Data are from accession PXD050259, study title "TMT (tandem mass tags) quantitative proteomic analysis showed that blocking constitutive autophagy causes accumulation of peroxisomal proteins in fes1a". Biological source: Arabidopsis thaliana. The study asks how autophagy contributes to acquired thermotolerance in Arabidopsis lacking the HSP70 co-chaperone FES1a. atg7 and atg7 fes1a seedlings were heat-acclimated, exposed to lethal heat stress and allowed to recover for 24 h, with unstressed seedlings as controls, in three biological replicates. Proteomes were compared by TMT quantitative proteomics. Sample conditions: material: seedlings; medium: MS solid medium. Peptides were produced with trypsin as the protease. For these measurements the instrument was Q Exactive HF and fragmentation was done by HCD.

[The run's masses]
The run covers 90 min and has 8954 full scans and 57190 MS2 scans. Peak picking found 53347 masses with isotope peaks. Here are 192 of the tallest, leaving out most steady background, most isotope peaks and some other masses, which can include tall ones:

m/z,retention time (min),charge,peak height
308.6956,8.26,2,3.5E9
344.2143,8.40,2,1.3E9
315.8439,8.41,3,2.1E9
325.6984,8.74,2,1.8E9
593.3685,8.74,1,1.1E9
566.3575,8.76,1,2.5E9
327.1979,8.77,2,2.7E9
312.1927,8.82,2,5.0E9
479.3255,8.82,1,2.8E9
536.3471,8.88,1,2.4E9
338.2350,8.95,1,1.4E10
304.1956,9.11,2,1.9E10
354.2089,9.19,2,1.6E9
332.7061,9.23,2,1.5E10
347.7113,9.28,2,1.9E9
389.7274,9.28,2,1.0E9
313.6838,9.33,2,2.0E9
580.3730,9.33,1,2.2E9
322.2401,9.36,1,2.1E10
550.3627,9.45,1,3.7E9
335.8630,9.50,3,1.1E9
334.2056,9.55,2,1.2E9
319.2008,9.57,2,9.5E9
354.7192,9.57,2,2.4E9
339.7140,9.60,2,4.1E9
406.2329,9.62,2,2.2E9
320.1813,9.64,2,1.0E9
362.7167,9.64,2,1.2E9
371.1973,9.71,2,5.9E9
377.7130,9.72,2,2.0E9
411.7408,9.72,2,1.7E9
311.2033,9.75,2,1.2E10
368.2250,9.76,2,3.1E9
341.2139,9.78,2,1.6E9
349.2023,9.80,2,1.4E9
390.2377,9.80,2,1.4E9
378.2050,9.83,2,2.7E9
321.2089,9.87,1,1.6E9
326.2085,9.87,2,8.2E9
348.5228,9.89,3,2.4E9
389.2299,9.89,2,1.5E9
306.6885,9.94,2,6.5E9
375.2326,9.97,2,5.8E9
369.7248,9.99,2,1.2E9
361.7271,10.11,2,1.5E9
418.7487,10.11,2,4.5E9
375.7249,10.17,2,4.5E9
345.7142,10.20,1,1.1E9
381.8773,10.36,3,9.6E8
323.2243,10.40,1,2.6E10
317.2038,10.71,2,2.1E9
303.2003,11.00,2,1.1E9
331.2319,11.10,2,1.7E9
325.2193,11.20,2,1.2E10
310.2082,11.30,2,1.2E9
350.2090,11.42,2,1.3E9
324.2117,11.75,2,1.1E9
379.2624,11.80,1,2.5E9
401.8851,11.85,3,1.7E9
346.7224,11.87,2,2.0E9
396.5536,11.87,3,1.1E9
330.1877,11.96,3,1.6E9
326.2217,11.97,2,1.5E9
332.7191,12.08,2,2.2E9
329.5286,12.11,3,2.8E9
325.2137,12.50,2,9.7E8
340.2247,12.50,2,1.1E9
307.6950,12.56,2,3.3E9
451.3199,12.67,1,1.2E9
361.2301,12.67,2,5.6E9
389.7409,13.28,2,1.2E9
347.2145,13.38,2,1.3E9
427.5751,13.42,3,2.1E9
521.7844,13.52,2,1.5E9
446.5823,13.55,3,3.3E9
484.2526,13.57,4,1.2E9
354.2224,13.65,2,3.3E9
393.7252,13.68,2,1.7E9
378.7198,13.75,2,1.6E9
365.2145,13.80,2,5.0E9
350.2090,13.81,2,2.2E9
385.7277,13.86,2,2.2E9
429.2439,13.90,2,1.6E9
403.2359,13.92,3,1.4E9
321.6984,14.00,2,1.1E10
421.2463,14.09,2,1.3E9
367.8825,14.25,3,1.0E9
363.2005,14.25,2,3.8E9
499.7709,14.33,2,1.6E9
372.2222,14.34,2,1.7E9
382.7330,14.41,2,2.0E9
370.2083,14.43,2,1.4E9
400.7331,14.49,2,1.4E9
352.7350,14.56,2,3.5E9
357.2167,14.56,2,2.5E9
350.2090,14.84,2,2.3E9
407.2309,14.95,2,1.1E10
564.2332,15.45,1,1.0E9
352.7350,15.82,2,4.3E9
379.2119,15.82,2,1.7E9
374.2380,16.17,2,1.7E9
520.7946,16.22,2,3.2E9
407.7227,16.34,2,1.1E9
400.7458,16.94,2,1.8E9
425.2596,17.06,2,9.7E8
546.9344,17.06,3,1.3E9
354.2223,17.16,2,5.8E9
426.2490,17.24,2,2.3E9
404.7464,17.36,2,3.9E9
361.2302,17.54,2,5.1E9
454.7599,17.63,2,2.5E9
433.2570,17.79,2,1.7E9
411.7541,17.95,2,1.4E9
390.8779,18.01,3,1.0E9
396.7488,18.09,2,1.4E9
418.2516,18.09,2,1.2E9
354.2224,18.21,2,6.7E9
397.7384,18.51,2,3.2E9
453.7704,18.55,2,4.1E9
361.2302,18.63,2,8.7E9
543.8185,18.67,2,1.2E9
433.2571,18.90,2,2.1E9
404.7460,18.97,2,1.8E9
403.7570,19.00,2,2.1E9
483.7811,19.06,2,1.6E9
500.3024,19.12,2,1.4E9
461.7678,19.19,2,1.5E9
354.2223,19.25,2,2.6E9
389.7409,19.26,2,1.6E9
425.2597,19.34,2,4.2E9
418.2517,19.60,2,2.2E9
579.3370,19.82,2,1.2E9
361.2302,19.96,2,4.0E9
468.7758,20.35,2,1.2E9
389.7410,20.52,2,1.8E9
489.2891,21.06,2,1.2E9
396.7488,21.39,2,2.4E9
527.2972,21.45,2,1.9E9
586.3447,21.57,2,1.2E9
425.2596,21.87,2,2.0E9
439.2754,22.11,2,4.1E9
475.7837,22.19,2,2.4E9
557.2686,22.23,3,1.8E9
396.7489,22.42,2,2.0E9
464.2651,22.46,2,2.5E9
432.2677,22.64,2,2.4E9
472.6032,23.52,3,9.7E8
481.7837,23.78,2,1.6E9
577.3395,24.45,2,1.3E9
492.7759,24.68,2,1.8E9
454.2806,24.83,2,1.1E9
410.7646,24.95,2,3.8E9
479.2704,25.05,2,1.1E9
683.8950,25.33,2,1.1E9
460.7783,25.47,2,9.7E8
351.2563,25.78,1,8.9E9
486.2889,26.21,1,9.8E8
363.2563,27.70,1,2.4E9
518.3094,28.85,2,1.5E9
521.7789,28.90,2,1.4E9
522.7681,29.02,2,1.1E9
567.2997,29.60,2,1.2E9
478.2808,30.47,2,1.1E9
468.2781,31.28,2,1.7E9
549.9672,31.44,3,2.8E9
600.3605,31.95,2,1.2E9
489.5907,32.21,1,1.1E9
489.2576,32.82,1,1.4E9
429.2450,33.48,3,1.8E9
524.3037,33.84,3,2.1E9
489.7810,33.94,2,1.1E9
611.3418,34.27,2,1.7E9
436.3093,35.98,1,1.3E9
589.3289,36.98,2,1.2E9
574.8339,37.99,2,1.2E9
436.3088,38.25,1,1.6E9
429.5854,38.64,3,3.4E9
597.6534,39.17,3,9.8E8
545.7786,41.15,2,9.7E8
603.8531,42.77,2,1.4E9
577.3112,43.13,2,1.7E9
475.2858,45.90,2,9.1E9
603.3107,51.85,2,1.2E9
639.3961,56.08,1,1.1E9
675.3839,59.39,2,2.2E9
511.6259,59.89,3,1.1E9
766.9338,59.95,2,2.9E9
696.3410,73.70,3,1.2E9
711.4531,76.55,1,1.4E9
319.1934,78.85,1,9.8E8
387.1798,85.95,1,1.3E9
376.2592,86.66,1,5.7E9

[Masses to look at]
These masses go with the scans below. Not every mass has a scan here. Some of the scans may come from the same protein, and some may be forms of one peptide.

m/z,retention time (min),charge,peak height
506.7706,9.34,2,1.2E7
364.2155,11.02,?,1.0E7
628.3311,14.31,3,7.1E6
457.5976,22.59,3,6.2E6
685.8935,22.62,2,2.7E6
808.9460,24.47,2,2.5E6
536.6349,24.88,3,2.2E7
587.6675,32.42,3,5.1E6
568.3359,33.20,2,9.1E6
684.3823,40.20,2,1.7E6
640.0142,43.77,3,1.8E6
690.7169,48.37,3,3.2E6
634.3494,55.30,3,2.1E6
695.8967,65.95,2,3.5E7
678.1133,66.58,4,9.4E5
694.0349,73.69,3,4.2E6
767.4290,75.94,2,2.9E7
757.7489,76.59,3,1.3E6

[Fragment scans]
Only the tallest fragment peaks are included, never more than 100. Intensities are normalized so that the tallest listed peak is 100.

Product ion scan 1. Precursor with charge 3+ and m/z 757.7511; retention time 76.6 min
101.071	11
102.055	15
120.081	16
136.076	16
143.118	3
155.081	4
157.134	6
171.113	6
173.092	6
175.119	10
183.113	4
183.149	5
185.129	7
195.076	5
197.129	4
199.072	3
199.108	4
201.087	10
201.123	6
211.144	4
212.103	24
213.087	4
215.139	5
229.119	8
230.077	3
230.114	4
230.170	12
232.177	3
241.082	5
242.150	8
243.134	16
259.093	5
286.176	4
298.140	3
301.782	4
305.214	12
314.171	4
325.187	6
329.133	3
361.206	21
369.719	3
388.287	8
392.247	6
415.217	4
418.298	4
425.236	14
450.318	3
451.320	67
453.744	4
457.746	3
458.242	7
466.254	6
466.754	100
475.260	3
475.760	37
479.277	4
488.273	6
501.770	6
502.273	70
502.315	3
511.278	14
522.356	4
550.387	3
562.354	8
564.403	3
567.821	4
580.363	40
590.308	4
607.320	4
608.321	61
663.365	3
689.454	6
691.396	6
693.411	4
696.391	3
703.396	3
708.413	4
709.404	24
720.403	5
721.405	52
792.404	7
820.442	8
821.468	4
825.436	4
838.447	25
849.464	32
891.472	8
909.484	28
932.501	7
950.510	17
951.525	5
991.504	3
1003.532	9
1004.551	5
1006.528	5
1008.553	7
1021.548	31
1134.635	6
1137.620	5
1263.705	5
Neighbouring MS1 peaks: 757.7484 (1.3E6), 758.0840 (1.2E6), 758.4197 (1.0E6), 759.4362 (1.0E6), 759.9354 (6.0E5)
Call: [+304.2071]-SSELQTAIEVAEEEK[+304.2071]
Estimated probability: 0.90
Source protein: Early endosome antigen (PICC, F4ISU2)
Fragment annotation: y1 at 451.32, y2 at 580.36, y3 at 709.40, y4 at 838.45, y5 at 909.48, y6 at 1008.55, b1 at 392.25, b2 at 479.28, b3 at 608.32, b4 at 721.41, b5 at 849.46, b6 at 950.51, b7 at 1021.55, b8 at 1134.64, y2-H2O at 562.35, y3-H2O at 691.40, y4-H2O at 820.44, y5-H2O at 891.47, b3-H2O at 590.31, b4-H2O at 703.40, b6-H2O at 932.50, b7-H2O at 1003.53, a4 at 693.41, a5 at 821.47, int VA-CO at 143.12, int TA-H2O at 155.08, int AI-CO at 157.13, int VA at 171.11, int TA at 173.09, int AI at 185.13, int AE at 201.09, int EV-CO at 201.12, int QT-H2O at 212.10, int EL-CO at 215.14, int EV at 229.12, int QT at 230.11, int EE-H2O at 241.08, int LQ at 242.15, int EL at 243.13, int EE at 259.09, int TAI at 286.18, int AIE at 314.17, int TAIE at 415.22, Q immonium at 101.07, E immonium at 102.06, cleaved tag at 305.21

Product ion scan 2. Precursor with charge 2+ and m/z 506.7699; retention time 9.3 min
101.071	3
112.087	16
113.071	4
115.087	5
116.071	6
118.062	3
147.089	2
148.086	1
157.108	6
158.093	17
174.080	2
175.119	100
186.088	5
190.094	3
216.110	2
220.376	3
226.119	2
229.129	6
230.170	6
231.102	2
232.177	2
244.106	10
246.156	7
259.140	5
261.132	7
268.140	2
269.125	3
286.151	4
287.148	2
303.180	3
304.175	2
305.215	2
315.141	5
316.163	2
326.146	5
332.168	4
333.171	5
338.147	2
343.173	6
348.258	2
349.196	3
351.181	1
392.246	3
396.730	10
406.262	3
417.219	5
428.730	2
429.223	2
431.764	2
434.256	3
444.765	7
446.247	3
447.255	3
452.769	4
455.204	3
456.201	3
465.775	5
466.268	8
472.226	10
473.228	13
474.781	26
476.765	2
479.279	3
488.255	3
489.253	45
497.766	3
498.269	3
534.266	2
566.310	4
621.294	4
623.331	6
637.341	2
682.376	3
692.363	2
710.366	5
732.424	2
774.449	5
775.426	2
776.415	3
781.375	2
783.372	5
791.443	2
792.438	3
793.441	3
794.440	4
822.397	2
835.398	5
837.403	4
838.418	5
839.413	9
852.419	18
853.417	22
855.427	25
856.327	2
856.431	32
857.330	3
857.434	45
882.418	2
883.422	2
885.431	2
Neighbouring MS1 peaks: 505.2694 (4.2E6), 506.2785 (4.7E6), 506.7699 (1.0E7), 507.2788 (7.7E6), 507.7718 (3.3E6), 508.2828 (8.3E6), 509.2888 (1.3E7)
Call: [+304.2071]-SSSGSQR
Estimated probability: 0.95
Source protein: Early endosome antigen (PICC, F4ISU2)
Fragment annotation: y1 at 175.12, y2 at 303.18, y5 at 534.27, y6 at 621.29, b1 at 392.25, b2 at 479.28, b3 at 566.31, b4 at 623.33, b5 at 710.37, b6 at 838.42, y1-H2O at 157.11, y1-NH3 at 158.09, y2-NH3 at 286.15, y4-H2O at 429.22, b5-H2O at 692.36, parent-H2O^2+ at 497.77, Q immonium at 101.07, R-NH3 immonium at 112.09, cleaved tag at 305.22, parent-H2O^2+ isotope at 498.27

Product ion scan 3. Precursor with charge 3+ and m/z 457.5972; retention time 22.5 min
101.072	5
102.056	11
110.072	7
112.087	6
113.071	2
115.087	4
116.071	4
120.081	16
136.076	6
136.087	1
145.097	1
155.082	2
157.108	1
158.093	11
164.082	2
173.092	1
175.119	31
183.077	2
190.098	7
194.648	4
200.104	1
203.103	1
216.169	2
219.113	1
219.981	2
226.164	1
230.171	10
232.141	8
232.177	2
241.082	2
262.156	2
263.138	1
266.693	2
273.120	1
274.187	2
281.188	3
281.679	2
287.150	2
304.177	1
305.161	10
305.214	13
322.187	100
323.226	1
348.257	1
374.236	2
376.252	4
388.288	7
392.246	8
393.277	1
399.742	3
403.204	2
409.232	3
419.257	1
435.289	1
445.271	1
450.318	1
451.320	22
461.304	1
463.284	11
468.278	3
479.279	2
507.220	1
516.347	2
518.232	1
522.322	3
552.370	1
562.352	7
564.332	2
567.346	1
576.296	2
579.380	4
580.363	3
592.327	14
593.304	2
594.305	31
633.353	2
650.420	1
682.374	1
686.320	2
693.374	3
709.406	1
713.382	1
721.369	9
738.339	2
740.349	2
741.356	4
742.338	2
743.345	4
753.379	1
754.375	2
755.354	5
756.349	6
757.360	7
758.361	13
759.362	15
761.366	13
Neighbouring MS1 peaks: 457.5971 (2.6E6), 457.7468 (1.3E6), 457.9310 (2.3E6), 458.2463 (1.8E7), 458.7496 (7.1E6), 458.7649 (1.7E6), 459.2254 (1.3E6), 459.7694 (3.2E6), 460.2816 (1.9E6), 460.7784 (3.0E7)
Call: [+304.2071]-SAEEAQK[+304.2071]
Estimated probability: 0.95
Source protein: Early endosome antigen (PICC, F4ISU2)
Fragment annotation: y1 at 451.32, y1^2+ at 226.16, y2 at 579.38, y3 at 650.42, b1 at 392.25, b2 at 463.28, b3 at 592.33, b4 at 721.37, y2-NH3 at 562.35, y2-NH3^2+ at 281.68, b2-H2O at 445.27, a2 at 435.29, a3 at 564.33, a4 at 693.37, Q immonium at 101.07, E immonium at 102.06, cleaved tag at 305.21

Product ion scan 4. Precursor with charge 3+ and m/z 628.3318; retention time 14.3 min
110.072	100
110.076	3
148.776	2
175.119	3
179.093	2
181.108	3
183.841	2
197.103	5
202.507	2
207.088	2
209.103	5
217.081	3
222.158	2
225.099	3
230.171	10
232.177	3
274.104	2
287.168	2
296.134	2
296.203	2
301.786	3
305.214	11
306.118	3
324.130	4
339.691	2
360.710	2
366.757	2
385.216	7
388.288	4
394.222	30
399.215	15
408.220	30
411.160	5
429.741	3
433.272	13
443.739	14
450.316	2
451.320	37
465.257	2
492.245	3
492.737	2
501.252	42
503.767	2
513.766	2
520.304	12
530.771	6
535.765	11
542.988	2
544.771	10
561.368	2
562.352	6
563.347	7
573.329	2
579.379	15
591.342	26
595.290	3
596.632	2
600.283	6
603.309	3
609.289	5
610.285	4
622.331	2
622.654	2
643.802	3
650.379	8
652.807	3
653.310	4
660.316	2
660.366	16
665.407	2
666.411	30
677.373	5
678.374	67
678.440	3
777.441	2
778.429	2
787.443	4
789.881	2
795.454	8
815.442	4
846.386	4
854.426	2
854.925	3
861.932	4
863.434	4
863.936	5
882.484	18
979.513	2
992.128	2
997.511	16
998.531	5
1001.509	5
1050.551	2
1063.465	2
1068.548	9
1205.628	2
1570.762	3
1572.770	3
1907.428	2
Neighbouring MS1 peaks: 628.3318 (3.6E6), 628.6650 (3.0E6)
Call: [+304.2071]-QSASHADSESQK[+304.2071]
Estimated probability: 0.99
Source protein: Early endosome antigen (PICC, F4ISU2)
Fragment annotation: y1 at 451.32, y2 at 579.38, y3 at 666.41, y4 at 795.45, y5 at 882.48, y6 at 997.51, y7 at 1068.55, y8^2+ at 603.31, b1 at 433.27, b2 at 520.30, b3 at 591.34, b4 at 678.37, b5^2+ at 408.22, b6^2+ at 443.74, b7^2+ at 501.25, b8^2+ at 544.77, b9^2+ at 609.29, b10^2+ at 652.81, y2-H2O at 561.37, y2-NH3 at 562.35, y4-H2O at 777.44, y4-NH3 at 778.43, b3-H2O at 573.33, b4-H2O at 660.37, b5-H2O^2+ at 399.22, b7-H2O^2+ at 492.25, b7-NH3^2+ at 492.74, b8-H2O^2+ at 535.77, b9-H2O^2+ at 600.28, b10-H2O^2+ at 643.80, a3 at 563.35, a4 at 650.38, parent-H2O^3+ at 622.33, parent-NH3^3+ at 622.65, int HA-CO at 181.11, int SH-CO at 197.10, int SH-H2O at 207.09, int HA at 209.10, int SE at 217.08, int SH at 225.10, int ADS at 274.10, int ASH at 296.13, int HAD at 324.13, int SHAD at 411.16, H immonium at 110.07, cleaved tag at 305.21, b10^2+ isotope at 653.31

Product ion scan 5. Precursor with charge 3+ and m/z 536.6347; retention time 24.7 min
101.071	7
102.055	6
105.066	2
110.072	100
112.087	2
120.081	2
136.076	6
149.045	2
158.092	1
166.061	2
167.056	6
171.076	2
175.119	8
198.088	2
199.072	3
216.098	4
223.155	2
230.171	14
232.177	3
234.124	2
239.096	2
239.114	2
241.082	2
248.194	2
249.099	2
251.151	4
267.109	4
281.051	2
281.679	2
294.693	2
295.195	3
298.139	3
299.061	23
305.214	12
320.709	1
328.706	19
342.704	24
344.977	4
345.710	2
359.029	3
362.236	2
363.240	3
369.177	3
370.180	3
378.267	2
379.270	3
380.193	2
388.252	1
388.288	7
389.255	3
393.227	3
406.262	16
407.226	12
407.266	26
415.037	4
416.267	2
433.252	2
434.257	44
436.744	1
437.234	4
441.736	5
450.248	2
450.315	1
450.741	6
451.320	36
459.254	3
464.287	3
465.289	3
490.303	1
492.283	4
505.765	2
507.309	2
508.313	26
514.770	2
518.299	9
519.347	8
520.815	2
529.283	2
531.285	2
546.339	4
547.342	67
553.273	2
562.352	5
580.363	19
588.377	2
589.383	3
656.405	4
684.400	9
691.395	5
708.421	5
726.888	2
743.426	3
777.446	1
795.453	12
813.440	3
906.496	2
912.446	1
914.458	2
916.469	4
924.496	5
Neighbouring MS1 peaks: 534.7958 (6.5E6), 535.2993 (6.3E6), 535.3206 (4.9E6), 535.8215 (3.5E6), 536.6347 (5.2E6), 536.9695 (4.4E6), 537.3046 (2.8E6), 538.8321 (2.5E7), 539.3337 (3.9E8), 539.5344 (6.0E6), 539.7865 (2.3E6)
Call: [+304.2071]-ELHESQEK[+304.2071]
Estimated probability: 0.99
Source protein: Early endosome antigen (PICC, F4ISU2)
Fragment annotation: y1 at 451.32, y2 at 580.36, y3 at 708.42, y4 at 795.45, y5 at 924.50, y6^2+ at 531.29, b1 at 434.26, b2 at 547.34, b3 at 684.40, b3^2+ at 342.70, b4 at 813.44, b4^2+ at 407.23, b5^2+ at 450.74, b6^2+ at 514.77, y2-H2O at 562.35, y2-H2O^2+ at 281.68, y3-NH3 at 691.40, y3-H2O^2+ at 345.71, y4-H2O at 777.45, b5-H2O^2+ at 441.74, b6-H2O^2+ at 505.77, a1 at 406.26, a2 at 519.35, a3 at 656.41, int SQ-H2O at 198.09, int SQ at 216.10, int LH-CO at 223.16, int HE-CO at 239.11, int HE-H2O at 249.10, int LH at 251.15, int HE at 267.11, int LHE at 380.19, Q immonium at 101.07, E immonium at 102.06, H immonium at 110.07, cleaved tag at 305.21

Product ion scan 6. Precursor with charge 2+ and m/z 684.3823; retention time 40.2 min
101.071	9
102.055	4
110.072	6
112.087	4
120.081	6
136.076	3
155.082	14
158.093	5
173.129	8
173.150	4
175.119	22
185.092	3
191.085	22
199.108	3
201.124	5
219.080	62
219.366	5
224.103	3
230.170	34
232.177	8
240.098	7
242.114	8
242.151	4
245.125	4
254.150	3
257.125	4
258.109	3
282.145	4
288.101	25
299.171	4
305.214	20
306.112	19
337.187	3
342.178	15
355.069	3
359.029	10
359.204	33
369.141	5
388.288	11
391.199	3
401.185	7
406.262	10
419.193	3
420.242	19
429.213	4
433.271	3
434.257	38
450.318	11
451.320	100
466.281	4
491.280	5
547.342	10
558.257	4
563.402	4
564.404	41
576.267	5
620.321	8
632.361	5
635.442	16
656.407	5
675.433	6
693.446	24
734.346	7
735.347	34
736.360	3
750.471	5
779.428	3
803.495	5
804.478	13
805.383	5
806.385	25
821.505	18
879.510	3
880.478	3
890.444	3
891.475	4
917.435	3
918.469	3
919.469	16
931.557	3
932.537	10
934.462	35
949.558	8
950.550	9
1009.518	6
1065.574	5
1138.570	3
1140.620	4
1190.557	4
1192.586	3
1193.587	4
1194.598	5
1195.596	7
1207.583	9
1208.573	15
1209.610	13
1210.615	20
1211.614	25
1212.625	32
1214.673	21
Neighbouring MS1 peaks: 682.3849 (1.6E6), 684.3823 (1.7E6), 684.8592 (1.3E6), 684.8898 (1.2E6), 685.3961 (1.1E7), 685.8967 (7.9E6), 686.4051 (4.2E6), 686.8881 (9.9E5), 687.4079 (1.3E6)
Call: M[+15.9949]ASLQQEIK[+304.2071]
Estimated probability: 0.99
Source protein: Early endosome antigen (PICC, F4ISU2)
Fragment annotation: y1 at 451.32, y2 at 564.40, y3 at 693.45, y4 at 821.51, y5 at 949.56, b2 at 219.08, b3 at 306.11, b4 at 419.19, b8 at 917.44, y3-H2O at 675.43, y4-H2O at 803.50, y4-NH3 at 804.48, y5-H2O at 931.56, y5-NH3 at 932.54, y5-H2O^2+ at 466.28, b2-CH4SO at 155.08, b3-CH4SO at 242.11, b3-H2O at 288.10, b4-H2O at 401.19, a2 at 191.09, a4 at 391.20, Q immonium at 101.07, E immonium at 102.06, cleaved tag at 305.21

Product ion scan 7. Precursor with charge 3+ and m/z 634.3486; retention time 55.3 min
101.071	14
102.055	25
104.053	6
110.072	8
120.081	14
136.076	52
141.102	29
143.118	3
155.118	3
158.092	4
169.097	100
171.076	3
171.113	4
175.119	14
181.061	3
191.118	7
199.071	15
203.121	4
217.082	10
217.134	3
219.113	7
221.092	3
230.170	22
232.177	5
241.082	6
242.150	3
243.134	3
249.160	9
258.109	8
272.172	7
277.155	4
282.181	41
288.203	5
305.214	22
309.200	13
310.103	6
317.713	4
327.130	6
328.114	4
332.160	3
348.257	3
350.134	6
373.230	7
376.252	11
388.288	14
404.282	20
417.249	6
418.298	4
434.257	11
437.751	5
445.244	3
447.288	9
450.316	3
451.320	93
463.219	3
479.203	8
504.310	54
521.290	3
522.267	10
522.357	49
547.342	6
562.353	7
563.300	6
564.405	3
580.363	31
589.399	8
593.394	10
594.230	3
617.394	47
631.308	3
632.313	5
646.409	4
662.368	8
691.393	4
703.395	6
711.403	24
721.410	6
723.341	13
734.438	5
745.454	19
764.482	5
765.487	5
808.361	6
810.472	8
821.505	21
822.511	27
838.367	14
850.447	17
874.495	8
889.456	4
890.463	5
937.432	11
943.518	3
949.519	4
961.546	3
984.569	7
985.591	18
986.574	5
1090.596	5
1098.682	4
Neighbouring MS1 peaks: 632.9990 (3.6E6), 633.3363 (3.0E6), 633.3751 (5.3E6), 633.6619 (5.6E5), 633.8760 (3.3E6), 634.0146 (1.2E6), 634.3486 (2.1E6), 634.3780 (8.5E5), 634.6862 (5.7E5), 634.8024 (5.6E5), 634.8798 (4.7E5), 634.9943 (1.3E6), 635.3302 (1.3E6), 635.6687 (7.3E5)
Call: [+304.2071]-AAGLQESEVMEK[+304.2071] at M+1
Estimated probability: 0.99
Source protein: Early endosome antigen (PICC, F4ISU2)
Fragment annotation: y1 at 451.32, y2 at 580.36, y3 at 711.40, y4 at 810.47, b1 at 376.25, b2 at 447.29, b3 at 504.31, b4 at 617.39, b5 at 745.45, b6 at 874.50, y2-H2O at 562.35, b7-H2O at 943.52, a1 at 348.26, a4 at 589.40, int AGL at 242.15, Q immonium at 101.07, E immonium at 102.06, M immonium at 104.05, cleaved tag at 305.21

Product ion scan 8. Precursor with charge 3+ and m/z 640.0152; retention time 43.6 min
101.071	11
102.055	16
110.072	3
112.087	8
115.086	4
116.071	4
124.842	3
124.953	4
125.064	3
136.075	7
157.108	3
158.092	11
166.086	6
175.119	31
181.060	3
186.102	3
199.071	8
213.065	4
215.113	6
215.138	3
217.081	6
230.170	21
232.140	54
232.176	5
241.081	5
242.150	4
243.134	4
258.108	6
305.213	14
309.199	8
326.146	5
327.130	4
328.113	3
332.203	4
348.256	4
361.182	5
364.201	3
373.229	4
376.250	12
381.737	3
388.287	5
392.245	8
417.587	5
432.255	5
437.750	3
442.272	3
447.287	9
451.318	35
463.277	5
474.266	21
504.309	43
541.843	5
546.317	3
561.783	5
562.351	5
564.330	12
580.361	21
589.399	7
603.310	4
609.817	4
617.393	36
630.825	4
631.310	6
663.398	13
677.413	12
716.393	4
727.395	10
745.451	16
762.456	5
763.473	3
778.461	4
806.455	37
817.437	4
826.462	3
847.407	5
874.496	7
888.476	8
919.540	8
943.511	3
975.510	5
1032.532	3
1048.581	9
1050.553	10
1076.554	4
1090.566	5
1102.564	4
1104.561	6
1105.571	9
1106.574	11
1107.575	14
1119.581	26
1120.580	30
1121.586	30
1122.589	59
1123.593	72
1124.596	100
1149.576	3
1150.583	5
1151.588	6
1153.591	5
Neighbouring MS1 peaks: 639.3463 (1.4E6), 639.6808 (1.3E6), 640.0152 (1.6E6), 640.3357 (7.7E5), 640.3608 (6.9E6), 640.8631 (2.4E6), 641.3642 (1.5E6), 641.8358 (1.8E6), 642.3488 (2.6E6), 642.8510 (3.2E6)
Call: [+304.2071]-AAGLQESEVM[+15.9949]EK[+304.2071] at M+2
Estimated probability: 0.99
Source protein: Early endosome antigen (PICC, F4ISU2)
Fragment annotation: y1 at 451.32, y2 at 580.36, y3 at 727.40, y3^2+ at 364.20, y4 at 826.46, b1 at 376.25, b2 at 447.29, b3 at 504.31, b4 at 617.39, b5 at 745.45, b6 at 874.50, b8 at 1090.57, y2-H2O at 562.35, y3-CH4SO at 663.40, y3-CH4SO^2+ at 332.20, y7-CH4SO at 1107.58, b7-H2O at 943.51, a1 at 348.26, a4 at 589.40, Q immonium at 101.07, E immonium at 102.06, cleaved tag at 305.21

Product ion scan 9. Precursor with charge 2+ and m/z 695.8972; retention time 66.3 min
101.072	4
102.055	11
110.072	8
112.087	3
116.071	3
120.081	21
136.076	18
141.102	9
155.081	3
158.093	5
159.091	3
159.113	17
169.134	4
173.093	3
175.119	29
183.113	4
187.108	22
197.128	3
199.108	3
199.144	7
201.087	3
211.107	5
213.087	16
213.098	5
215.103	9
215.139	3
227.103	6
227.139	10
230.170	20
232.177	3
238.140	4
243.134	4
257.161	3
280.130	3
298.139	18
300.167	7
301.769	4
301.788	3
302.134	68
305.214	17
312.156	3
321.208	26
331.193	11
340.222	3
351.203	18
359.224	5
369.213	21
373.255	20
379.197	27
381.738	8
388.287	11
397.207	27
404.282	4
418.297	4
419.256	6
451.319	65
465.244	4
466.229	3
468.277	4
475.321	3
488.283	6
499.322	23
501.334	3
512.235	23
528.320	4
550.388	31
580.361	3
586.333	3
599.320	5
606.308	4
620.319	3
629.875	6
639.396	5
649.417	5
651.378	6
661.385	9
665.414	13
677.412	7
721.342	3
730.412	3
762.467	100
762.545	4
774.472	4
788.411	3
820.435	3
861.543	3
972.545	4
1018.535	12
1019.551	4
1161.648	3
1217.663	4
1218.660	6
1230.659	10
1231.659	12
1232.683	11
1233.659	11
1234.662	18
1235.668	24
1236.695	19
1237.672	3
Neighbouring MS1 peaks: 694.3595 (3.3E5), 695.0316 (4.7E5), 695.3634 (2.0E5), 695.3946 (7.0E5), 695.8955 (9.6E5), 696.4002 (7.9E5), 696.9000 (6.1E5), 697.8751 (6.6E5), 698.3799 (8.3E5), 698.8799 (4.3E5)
Call: [+304.2071]-NLELEDVVR
Estimated probability: 0.90
Source protein: Early endosome antigen (PICC, F4ISU2)
Fragment annotation: y1 at 175.12, y3 at 373.26, y4 at 488.28, y6 at 730.41, y8 at 972.55, b1 at 419.26, b3 at 661.39, b4 at 774.47, b6 at 1018.54, y1-NH3 at 158.09, y2-NH3 at 257.16, y5-H2O at 599.32, E immonium at 102.06, R-NH3 immonium at 112.09, cleaved tag at 305.21

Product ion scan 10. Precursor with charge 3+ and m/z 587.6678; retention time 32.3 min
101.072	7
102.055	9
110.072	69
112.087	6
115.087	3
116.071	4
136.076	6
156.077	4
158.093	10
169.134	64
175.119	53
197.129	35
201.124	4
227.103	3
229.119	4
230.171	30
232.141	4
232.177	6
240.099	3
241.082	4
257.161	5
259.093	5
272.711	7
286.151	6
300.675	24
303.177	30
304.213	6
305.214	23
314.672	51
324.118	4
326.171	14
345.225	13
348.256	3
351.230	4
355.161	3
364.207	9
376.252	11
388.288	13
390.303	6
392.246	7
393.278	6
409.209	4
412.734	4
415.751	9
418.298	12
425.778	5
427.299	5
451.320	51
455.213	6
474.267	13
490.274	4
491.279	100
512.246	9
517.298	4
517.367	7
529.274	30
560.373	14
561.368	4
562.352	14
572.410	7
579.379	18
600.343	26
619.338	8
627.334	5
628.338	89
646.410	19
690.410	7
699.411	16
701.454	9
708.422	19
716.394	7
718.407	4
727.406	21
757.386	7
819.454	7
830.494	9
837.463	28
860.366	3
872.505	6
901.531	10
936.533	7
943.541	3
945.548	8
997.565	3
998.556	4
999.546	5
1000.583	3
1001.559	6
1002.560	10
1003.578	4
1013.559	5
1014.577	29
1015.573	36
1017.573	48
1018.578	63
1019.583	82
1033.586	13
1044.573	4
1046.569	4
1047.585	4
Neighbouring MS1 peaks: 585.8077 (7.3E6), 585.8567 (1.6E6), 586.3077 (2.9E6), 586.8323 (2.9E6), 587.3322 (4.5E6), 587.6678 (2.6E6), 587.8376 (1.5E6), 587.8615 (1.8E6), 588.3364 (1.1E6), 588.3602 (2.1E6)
Call: [+304.2071]-ADHVPVEEQK[+304.2071] at M+1
Estimated probability: 0.99
Source protein: Early endosome antigen (PICC, F4ISU2)
Fragment annotation: y1 at 451.32, y2 at 579.38, y3 at 708.42, y4 at 837.46, y5 at 936.53, y6 at 1033.59, y6^2+ at 517.30, b1 at 376.25, b2 at 491.28, b3 at 628.34, b3^2+ at 314.67, b4 at 727.41, b4^2+ at 364.21, b5^2+ at 412.73, y2-H2O at 561.37, y2-NH3 at 562.35, y3-H2O at 690.41, y4-H2O at 819.45, y6-H2O at 1015.57, a1 at 348.26, a3 at 600.34, a4 at 699.41, int PVE at 326.17, int PVEE at 455.21, Q immonium at 101.07, E immonium at 102.06, H immonium at 110.07, cleaved tag at 305.21

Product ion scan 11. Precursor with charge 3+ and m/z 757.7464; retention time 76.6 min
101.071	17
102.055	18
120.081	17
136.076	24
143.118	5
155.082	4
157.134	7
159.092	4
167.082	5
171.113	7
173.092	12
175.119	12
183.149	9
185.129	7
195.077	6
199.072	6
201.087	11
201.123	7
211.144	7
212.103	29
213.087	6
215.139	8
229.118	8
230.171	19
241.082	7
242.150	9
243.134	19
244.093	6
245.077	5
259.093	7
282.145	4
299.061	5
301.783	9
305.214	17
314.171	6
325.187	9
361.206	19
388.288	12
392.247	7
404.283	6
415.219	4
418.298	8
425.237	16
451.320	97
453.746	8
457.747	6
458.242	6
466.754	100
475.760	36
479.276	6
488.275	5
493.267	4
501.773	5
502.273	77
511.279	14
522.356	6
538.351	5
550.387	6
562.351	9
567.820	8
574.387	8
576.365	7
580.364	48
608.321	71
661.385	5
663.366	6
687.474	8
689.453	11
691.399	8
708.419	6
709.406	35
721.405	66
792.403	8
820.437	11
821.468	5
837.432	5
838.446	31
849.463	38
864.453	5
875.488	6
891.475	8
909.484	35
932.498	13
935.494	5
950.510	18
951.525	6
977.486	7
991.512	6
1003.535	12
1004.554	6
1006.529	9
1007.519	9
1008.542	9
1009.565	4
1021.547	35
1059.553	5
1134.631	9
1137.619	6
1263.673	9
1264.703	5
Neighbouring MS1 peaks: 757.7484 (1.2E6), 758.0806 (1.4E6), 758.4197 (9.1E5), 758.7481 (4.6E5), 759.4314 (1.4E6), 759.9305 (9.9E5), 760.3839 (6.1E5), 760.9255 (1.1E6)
The same precursor as scan 1 and at about the same time. Recurring here: that scan's b6, b7, b8, y1, y2, y3, y4 and y5.
Call: [+304.2071]-SSELQTAIEVAEEEK[+304.2071]
Estimated probability: 0.99
Source protein: Early endosome antigen (PICC, F4ISU2)
Fragment annotation: y1 at 451.32, y2 at 580.36, y3 at 709.41, y4 at 838.45, y5 at 909.48, b1 at 392.25, b2 at 479.28, b3 at 608.32, b4 at 721.41, b5 at 849.46, b6 at 950.51, b7 at 1021.55, b8 at 1134.63, b9 at 1263.67, y2-H2O at 562.35, y3-H2O at 691.40, y4-H2O at 820.44, y5-H2O at 891.48, b6-H2O at 932.50, b7-H2O at 1003.54, a5 at 821.47, int VA-CO at 143.12, int TA-H2O at 155.08, int AI-CO at 157.13, int VA at 171.11, int TA at 173.09, int AI at 185.13, int AE at 201.09, int EV-CO at 201.12, int EL-CO at 215.14, int EV at 229.12, int EE-H2O at 241.08, int LQ at 242.15, int EL at 243.13, int EE at 259.09, int AIE at 314.17, int TAIE at 415.22, Q immonium at 101.07, E immonium at 102.06, cleaved tag at 305.21

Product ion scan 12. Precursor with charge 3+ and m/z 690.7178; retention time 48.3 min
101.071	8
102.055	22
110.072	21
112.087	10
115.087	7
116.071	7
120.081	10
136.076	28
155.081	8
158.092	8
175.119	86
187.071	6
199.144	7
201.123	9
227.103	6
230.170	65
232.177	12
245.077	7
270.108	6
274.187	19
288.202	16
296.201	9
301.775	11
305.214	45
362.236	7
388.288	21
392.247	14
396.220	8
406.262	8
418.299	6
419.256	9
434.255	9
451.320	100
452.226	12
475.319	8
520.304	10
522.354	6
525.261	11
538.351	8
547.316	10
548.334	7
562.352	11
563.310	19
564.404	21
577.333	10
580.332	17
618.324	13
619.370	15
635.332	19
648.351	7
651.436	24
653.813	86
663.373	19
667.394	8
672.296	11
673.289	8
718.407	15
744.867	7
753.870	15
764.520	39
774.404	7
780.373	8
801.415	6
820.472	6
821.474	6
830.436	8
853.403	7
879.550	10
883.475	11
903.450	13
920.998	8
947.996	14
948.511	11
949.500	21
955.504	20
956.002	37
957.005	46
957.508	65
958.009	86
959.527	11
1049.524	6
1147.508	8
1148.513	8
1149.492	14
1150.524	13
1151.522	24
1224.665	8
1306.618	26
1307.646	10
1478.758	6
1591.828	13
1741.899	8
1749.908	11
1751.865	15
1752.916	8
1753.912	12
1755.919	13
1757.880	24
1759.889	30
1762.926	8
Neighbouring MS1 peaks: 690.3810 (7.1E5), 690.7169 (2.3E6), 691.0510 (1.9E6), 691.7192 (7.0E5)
Call: [+304.2071]-SGADREEAADLSLK[+304.2071]
Estimated probability: 0.99
Source protein: 14-3-3-like protein GF14 omicron (GRF11, Q9S9Z8)
Fragment annotation: y1 at 451.32, y2 at 564.40, y3 at 651.44, y4 at 764.52, y5 at 879.55, y10^2+ at 718.41, b1 at 392.25, b3 at 520.30, b4 at 635.33, b5^2+ at 396.22, b7 at 1049.52, b7^2+ at 525.26, b10 at 1306.62, b10^2+ at 653.81, b12^2+ at 753.87, b5-NH3 at 774.40, b6-NH3 at 903.45, b6-NH3^2+ at 452.23, b12-H2O^2+ at 744.87, b13-H2O^2+ at 801.42, E immonium at 102.06, R-NH3 immonium at 112.09, cleaved tag at 305.21

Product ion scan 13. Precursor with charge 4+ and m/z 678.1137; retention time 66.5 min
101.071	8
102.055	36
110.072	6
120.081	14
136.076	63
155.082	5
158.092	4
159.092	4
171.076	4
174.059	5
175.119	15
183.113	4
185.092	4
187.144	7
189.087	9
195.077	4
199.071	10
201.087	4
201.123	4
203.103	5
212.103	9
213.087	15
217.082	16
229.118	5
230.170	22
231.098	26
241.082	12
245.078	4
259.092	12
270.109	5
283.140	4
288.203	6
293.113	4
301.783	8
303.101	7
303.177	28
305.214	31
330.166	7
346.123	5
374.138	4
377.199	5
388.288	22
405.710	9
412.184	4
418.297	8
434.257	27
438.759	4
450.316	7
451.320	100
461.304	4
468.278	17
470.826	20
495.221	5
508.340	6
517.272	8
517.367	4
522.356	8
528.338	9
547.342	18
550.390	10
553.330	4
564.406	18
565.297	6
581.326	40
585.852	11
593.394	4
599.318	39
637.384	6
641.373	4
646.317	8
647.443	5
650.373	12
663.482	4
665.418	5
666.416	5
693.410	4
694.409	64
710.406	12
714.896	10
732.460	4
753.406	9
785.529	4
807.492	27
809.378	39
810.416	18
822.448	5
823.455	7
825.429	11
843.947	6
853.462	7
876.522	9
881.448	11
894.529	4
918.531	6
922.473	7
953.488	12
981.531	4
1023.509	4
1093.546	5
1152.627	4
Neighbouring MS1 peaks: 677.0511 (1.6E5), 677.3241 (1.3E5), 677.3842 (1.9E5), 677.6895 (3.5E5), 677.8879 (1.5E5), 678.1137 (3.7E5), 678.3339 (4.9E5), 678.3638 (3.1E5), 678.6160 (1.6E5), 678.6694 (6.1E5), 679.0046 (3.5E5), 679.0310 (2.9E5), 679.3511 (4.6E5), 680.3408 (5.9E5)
Call: [+304.2071]-EFLLSEEEEEDDGK[+304.2071]K[+304.2071]
Estimated probability: 0.99
Source protein: BAHD acyltransferase DCR (DCR, Q9FF86)
Fragment annotation: y1 at 451.32, y3^2+ at 470.83, y4^2+ at 528.34, y5^2+ at 585.85, y6^2+ at 650.37, y7^2+ at 714.90, b1 at 434.26, b2 at 581.33, b3 at 694.41, b4 at 807.49, b5 at 894.53, y6-H2O^2+ at 641.37, b5-H2O at 876.52, a2 at 553.33, a3 at 666.42, int LSE at 330.17, int SEE at 346.12, E immonium at 102.06, F immonium at 120.08, cleaved tag at 305.21

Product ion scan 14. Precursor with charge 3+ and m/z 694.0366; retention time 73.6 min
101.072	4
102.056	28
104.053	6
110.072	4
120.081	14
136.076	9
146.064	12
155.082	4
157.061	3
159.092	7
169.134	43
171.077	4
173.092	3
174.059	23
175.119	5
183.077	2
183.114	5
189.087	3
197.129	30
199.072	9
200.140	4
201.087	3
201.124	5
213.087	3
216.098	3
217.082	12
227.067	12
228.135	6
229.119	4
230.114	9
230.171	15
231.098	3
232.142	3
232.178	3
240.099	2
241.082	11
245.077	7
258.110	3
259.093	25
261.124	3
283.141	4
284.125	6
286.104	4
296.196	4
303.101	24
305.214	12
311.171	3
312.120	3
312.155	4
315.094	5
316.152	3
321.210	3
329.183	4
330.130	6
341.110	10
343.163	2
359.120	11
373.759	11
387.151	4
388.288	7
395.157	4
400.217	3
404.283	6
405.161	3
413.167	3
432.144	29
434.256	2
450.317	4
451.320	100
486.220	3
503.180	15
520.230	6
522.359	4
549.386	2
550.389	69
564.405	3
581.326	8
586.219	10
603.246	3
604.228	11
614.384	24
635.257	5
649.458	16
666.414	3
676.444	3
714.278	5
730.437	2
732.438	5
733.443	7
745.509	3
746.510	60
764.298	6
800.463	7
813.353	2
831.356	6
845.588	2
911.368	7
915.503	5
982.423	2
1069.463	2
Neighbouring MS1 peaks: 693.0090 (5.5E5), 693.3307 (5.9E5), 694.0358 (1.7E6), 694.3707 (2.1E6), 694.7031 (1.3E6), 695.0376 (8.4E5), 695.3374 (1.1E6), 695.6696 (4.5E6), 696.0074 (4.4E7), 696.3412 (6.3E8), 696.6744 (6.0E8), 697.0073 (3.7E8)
Call: [+42.0106]-MEEATQVTSSEVPVVK[+304.2071]
Estimated probability: 0.90
Source protein: Early endosome antigen (PICC, F4ISU2)
Fragment annotation: y1 at 451.32, y2 at 550.39, y3 at 649.46, y4 at 746.51, y4^2+ at 373.76, b1 at 174.06, b2 at 303.10, b3 at 432.14, b4 at 503.18, b5 at 604.23, b7 at 831.36, b5-H2O at 586.22, b6-H2O at 714.28, b7-H2O at 813.35, a1 at 146.06, int AT-H2O at 155.08, int VP-CO at 169.13, int TS-H2O at 171.08, int AT at 173.09, int EA-H2O at 183.08, int VT-H2O at 183.11, int TS at 189.09, int VP at 197.13, int SE-H2O at 199.07, int QV-CO at 200.14, int EA at 201.09, int VT at 201.12, int SE at 217.08, int QV at 228.14, int EV at 229.12, int TQ at 230.11, int EE-CO at 231.10, int EE-H2O at 241.08, int EE at 259.09, int VPV at 296.20, int TQV-H2O at 311.17, int EEA-H2O at 312.12, int SEV at 316.15, int TQV at 329.18, int EEA at 330.13, int ATQV at 400.22, int TSSE at 405.16, Q immonium at 101.07, E immonium at 102.06, M immonium at 104.05, cleaved tag at 305.21

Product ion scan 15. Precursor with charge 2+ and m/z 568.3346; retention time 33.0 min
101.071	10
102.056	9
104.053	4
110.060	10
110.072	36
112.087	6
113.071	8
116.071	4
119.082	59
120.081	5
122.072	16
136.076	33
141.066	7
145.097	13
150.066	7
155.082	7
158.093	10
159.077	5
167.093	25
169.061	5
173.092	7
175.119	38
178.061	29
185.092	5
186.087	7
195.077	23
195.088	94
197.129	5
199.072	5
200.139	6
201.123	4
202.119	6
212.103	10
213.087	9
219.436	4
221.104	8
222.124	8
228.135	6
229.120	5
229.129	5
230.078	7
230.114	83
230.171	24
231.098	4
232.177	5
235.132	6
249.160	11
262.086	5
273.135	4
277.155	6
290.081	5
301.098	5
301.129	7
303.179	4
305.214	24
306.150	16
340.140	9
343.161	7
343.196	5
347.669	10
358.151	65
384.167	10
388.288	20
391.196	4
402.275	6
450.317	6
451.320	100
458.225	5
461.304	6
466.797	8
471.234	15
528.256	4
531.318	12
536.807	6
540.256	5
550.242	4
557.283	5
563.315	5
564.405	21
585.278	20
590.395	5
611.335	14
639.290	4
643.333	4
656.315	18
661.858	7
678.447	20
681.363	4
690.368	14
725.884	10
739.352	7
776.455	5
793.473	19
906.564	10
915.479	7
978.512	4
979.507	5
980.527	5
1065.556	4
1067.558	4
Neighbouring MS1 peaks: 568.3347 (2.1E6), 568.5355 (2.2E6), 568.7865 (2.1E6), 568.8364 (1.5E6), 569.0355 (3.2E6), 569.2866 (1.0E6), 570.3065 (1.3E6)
Call: TQIDNIK[+304.2071]
Estimated probability: 0.98
Source protein: Glycine-rich protein (At1g66820, Q9C9N4)
Fragment annotation: y1 at 451.32, y2 at 564.41, y3 at 678.45, y4 at 793.47, y5 at 906.56, b2 at 230.11, b3 at 343.20, b4 at 458.23, y4-NH3 at 776.46, b2-H2O at 212.10, b2-NH3 at 213.09, a2 at 202.12, int IDN at 343.16, Q immonium at 101.07, cleaved tag at 305.21

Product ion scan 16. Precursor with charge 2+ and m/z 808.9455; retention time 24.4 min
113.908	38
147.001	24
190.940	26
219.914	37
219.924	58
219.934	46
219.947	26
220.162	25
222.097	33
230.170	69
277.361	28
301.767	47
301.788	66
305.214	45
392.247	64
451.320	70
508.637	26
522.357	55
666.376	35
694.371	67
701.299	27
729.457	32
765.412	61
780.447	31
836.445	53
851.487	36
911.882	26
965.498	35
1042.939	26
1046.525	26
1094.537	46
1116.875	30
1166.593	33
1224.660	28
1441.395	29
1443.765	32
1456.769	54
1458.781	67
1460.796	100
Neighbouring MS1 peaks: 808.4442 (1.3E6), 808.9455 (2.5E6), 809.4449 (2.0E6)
Call: [+304.2071]-SSSQAAEEAK[+304.2071] at M+1
Estimated probability: 0.99
Source protein: Early endosome antigen (PICC, F4ISU2)
Fragment annotation: y1 at 451.32, y2 at 522.36, y4 at 780.45, y5 at 851.49, y9 at 1224.66, b1 at 392.25, b4 at 694.37, b5 at 765.41, b6 at 836.45, b7 at 965.50, b8 at 1094.54, a4 at 666.38, cleaved tag at 305.21

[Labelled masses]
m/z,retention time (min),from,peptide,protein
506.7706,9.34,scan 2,[+304.2071]-SSSGSQR,PICC
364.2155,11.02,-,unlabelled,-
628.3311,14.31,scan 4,[+304.2071]-QSASHADSESQK[+304.2071],PICC
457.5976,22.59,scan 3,[+304.2071]-SAEEAQK[+304.2071],PICC
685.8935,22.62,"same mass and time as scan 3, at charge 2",[+304.2071]-SAEEAQK[+304.2071],PICC
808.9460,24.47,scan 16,[+304.2071]-SSSQAAEEAK[+304.2071] at M+1,PICC
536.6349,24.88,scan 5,[+304.2071]-ELHESQEK[+304.2071],PICC
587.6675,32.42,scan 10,[+304.2071]-ADHVPVEEQK[+304.2071] at M+1,PICC
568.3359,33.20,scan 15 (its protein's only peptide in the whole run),TQIDNIK[+304.2071],Glycine-rich protein (Q9C9N4) (rests on one peptide)
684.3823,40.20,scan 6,M[+15.9949]ASLQQEIK[+304.2071],PICC
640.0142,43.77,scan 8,[+304.2071]-AAGLQESEVM[+15.9949]EK[+304.2071] at M+2,PICC
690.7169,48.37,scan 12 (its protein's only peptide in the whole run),[+304.2071]-SGADREEAADLSLK[+304.2071],GRF11 (rests on one peptide)
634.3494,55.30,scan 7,[+304.2071]-AAGLQESEVMEK[+304.2071] at M+1,PICC
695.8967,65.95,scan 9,[+304.2071]-NLELEDVVR,PICC
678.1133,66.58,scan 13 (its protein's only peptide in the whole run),[+304.2071]-EFLLSEEEEEDDGK[+304.2071]K[+304.2071],DCR (rests on one peptide)
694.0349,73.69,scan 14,[+42.0106]-MEEATQVTSSEVPVVK[+304.2071],PICC
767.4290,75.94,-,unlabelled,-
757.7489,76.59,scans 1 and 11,[+304.2071]-SSELQTAIEVAEEEK[+304.2071],PICC

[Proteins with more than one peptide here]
- Scans 1, 2, 3, 4, 5, 6, 7, 8, 9, 10, 11, 14 and 16: 11 peptides of Early endosome antigen (PICC, F4ISU2). These scans cover residues 1-16, 65-74, 80-94, 210-216, 223-234, 256-264, 475-493, 538-552 and 757-768 of its 1333 residues.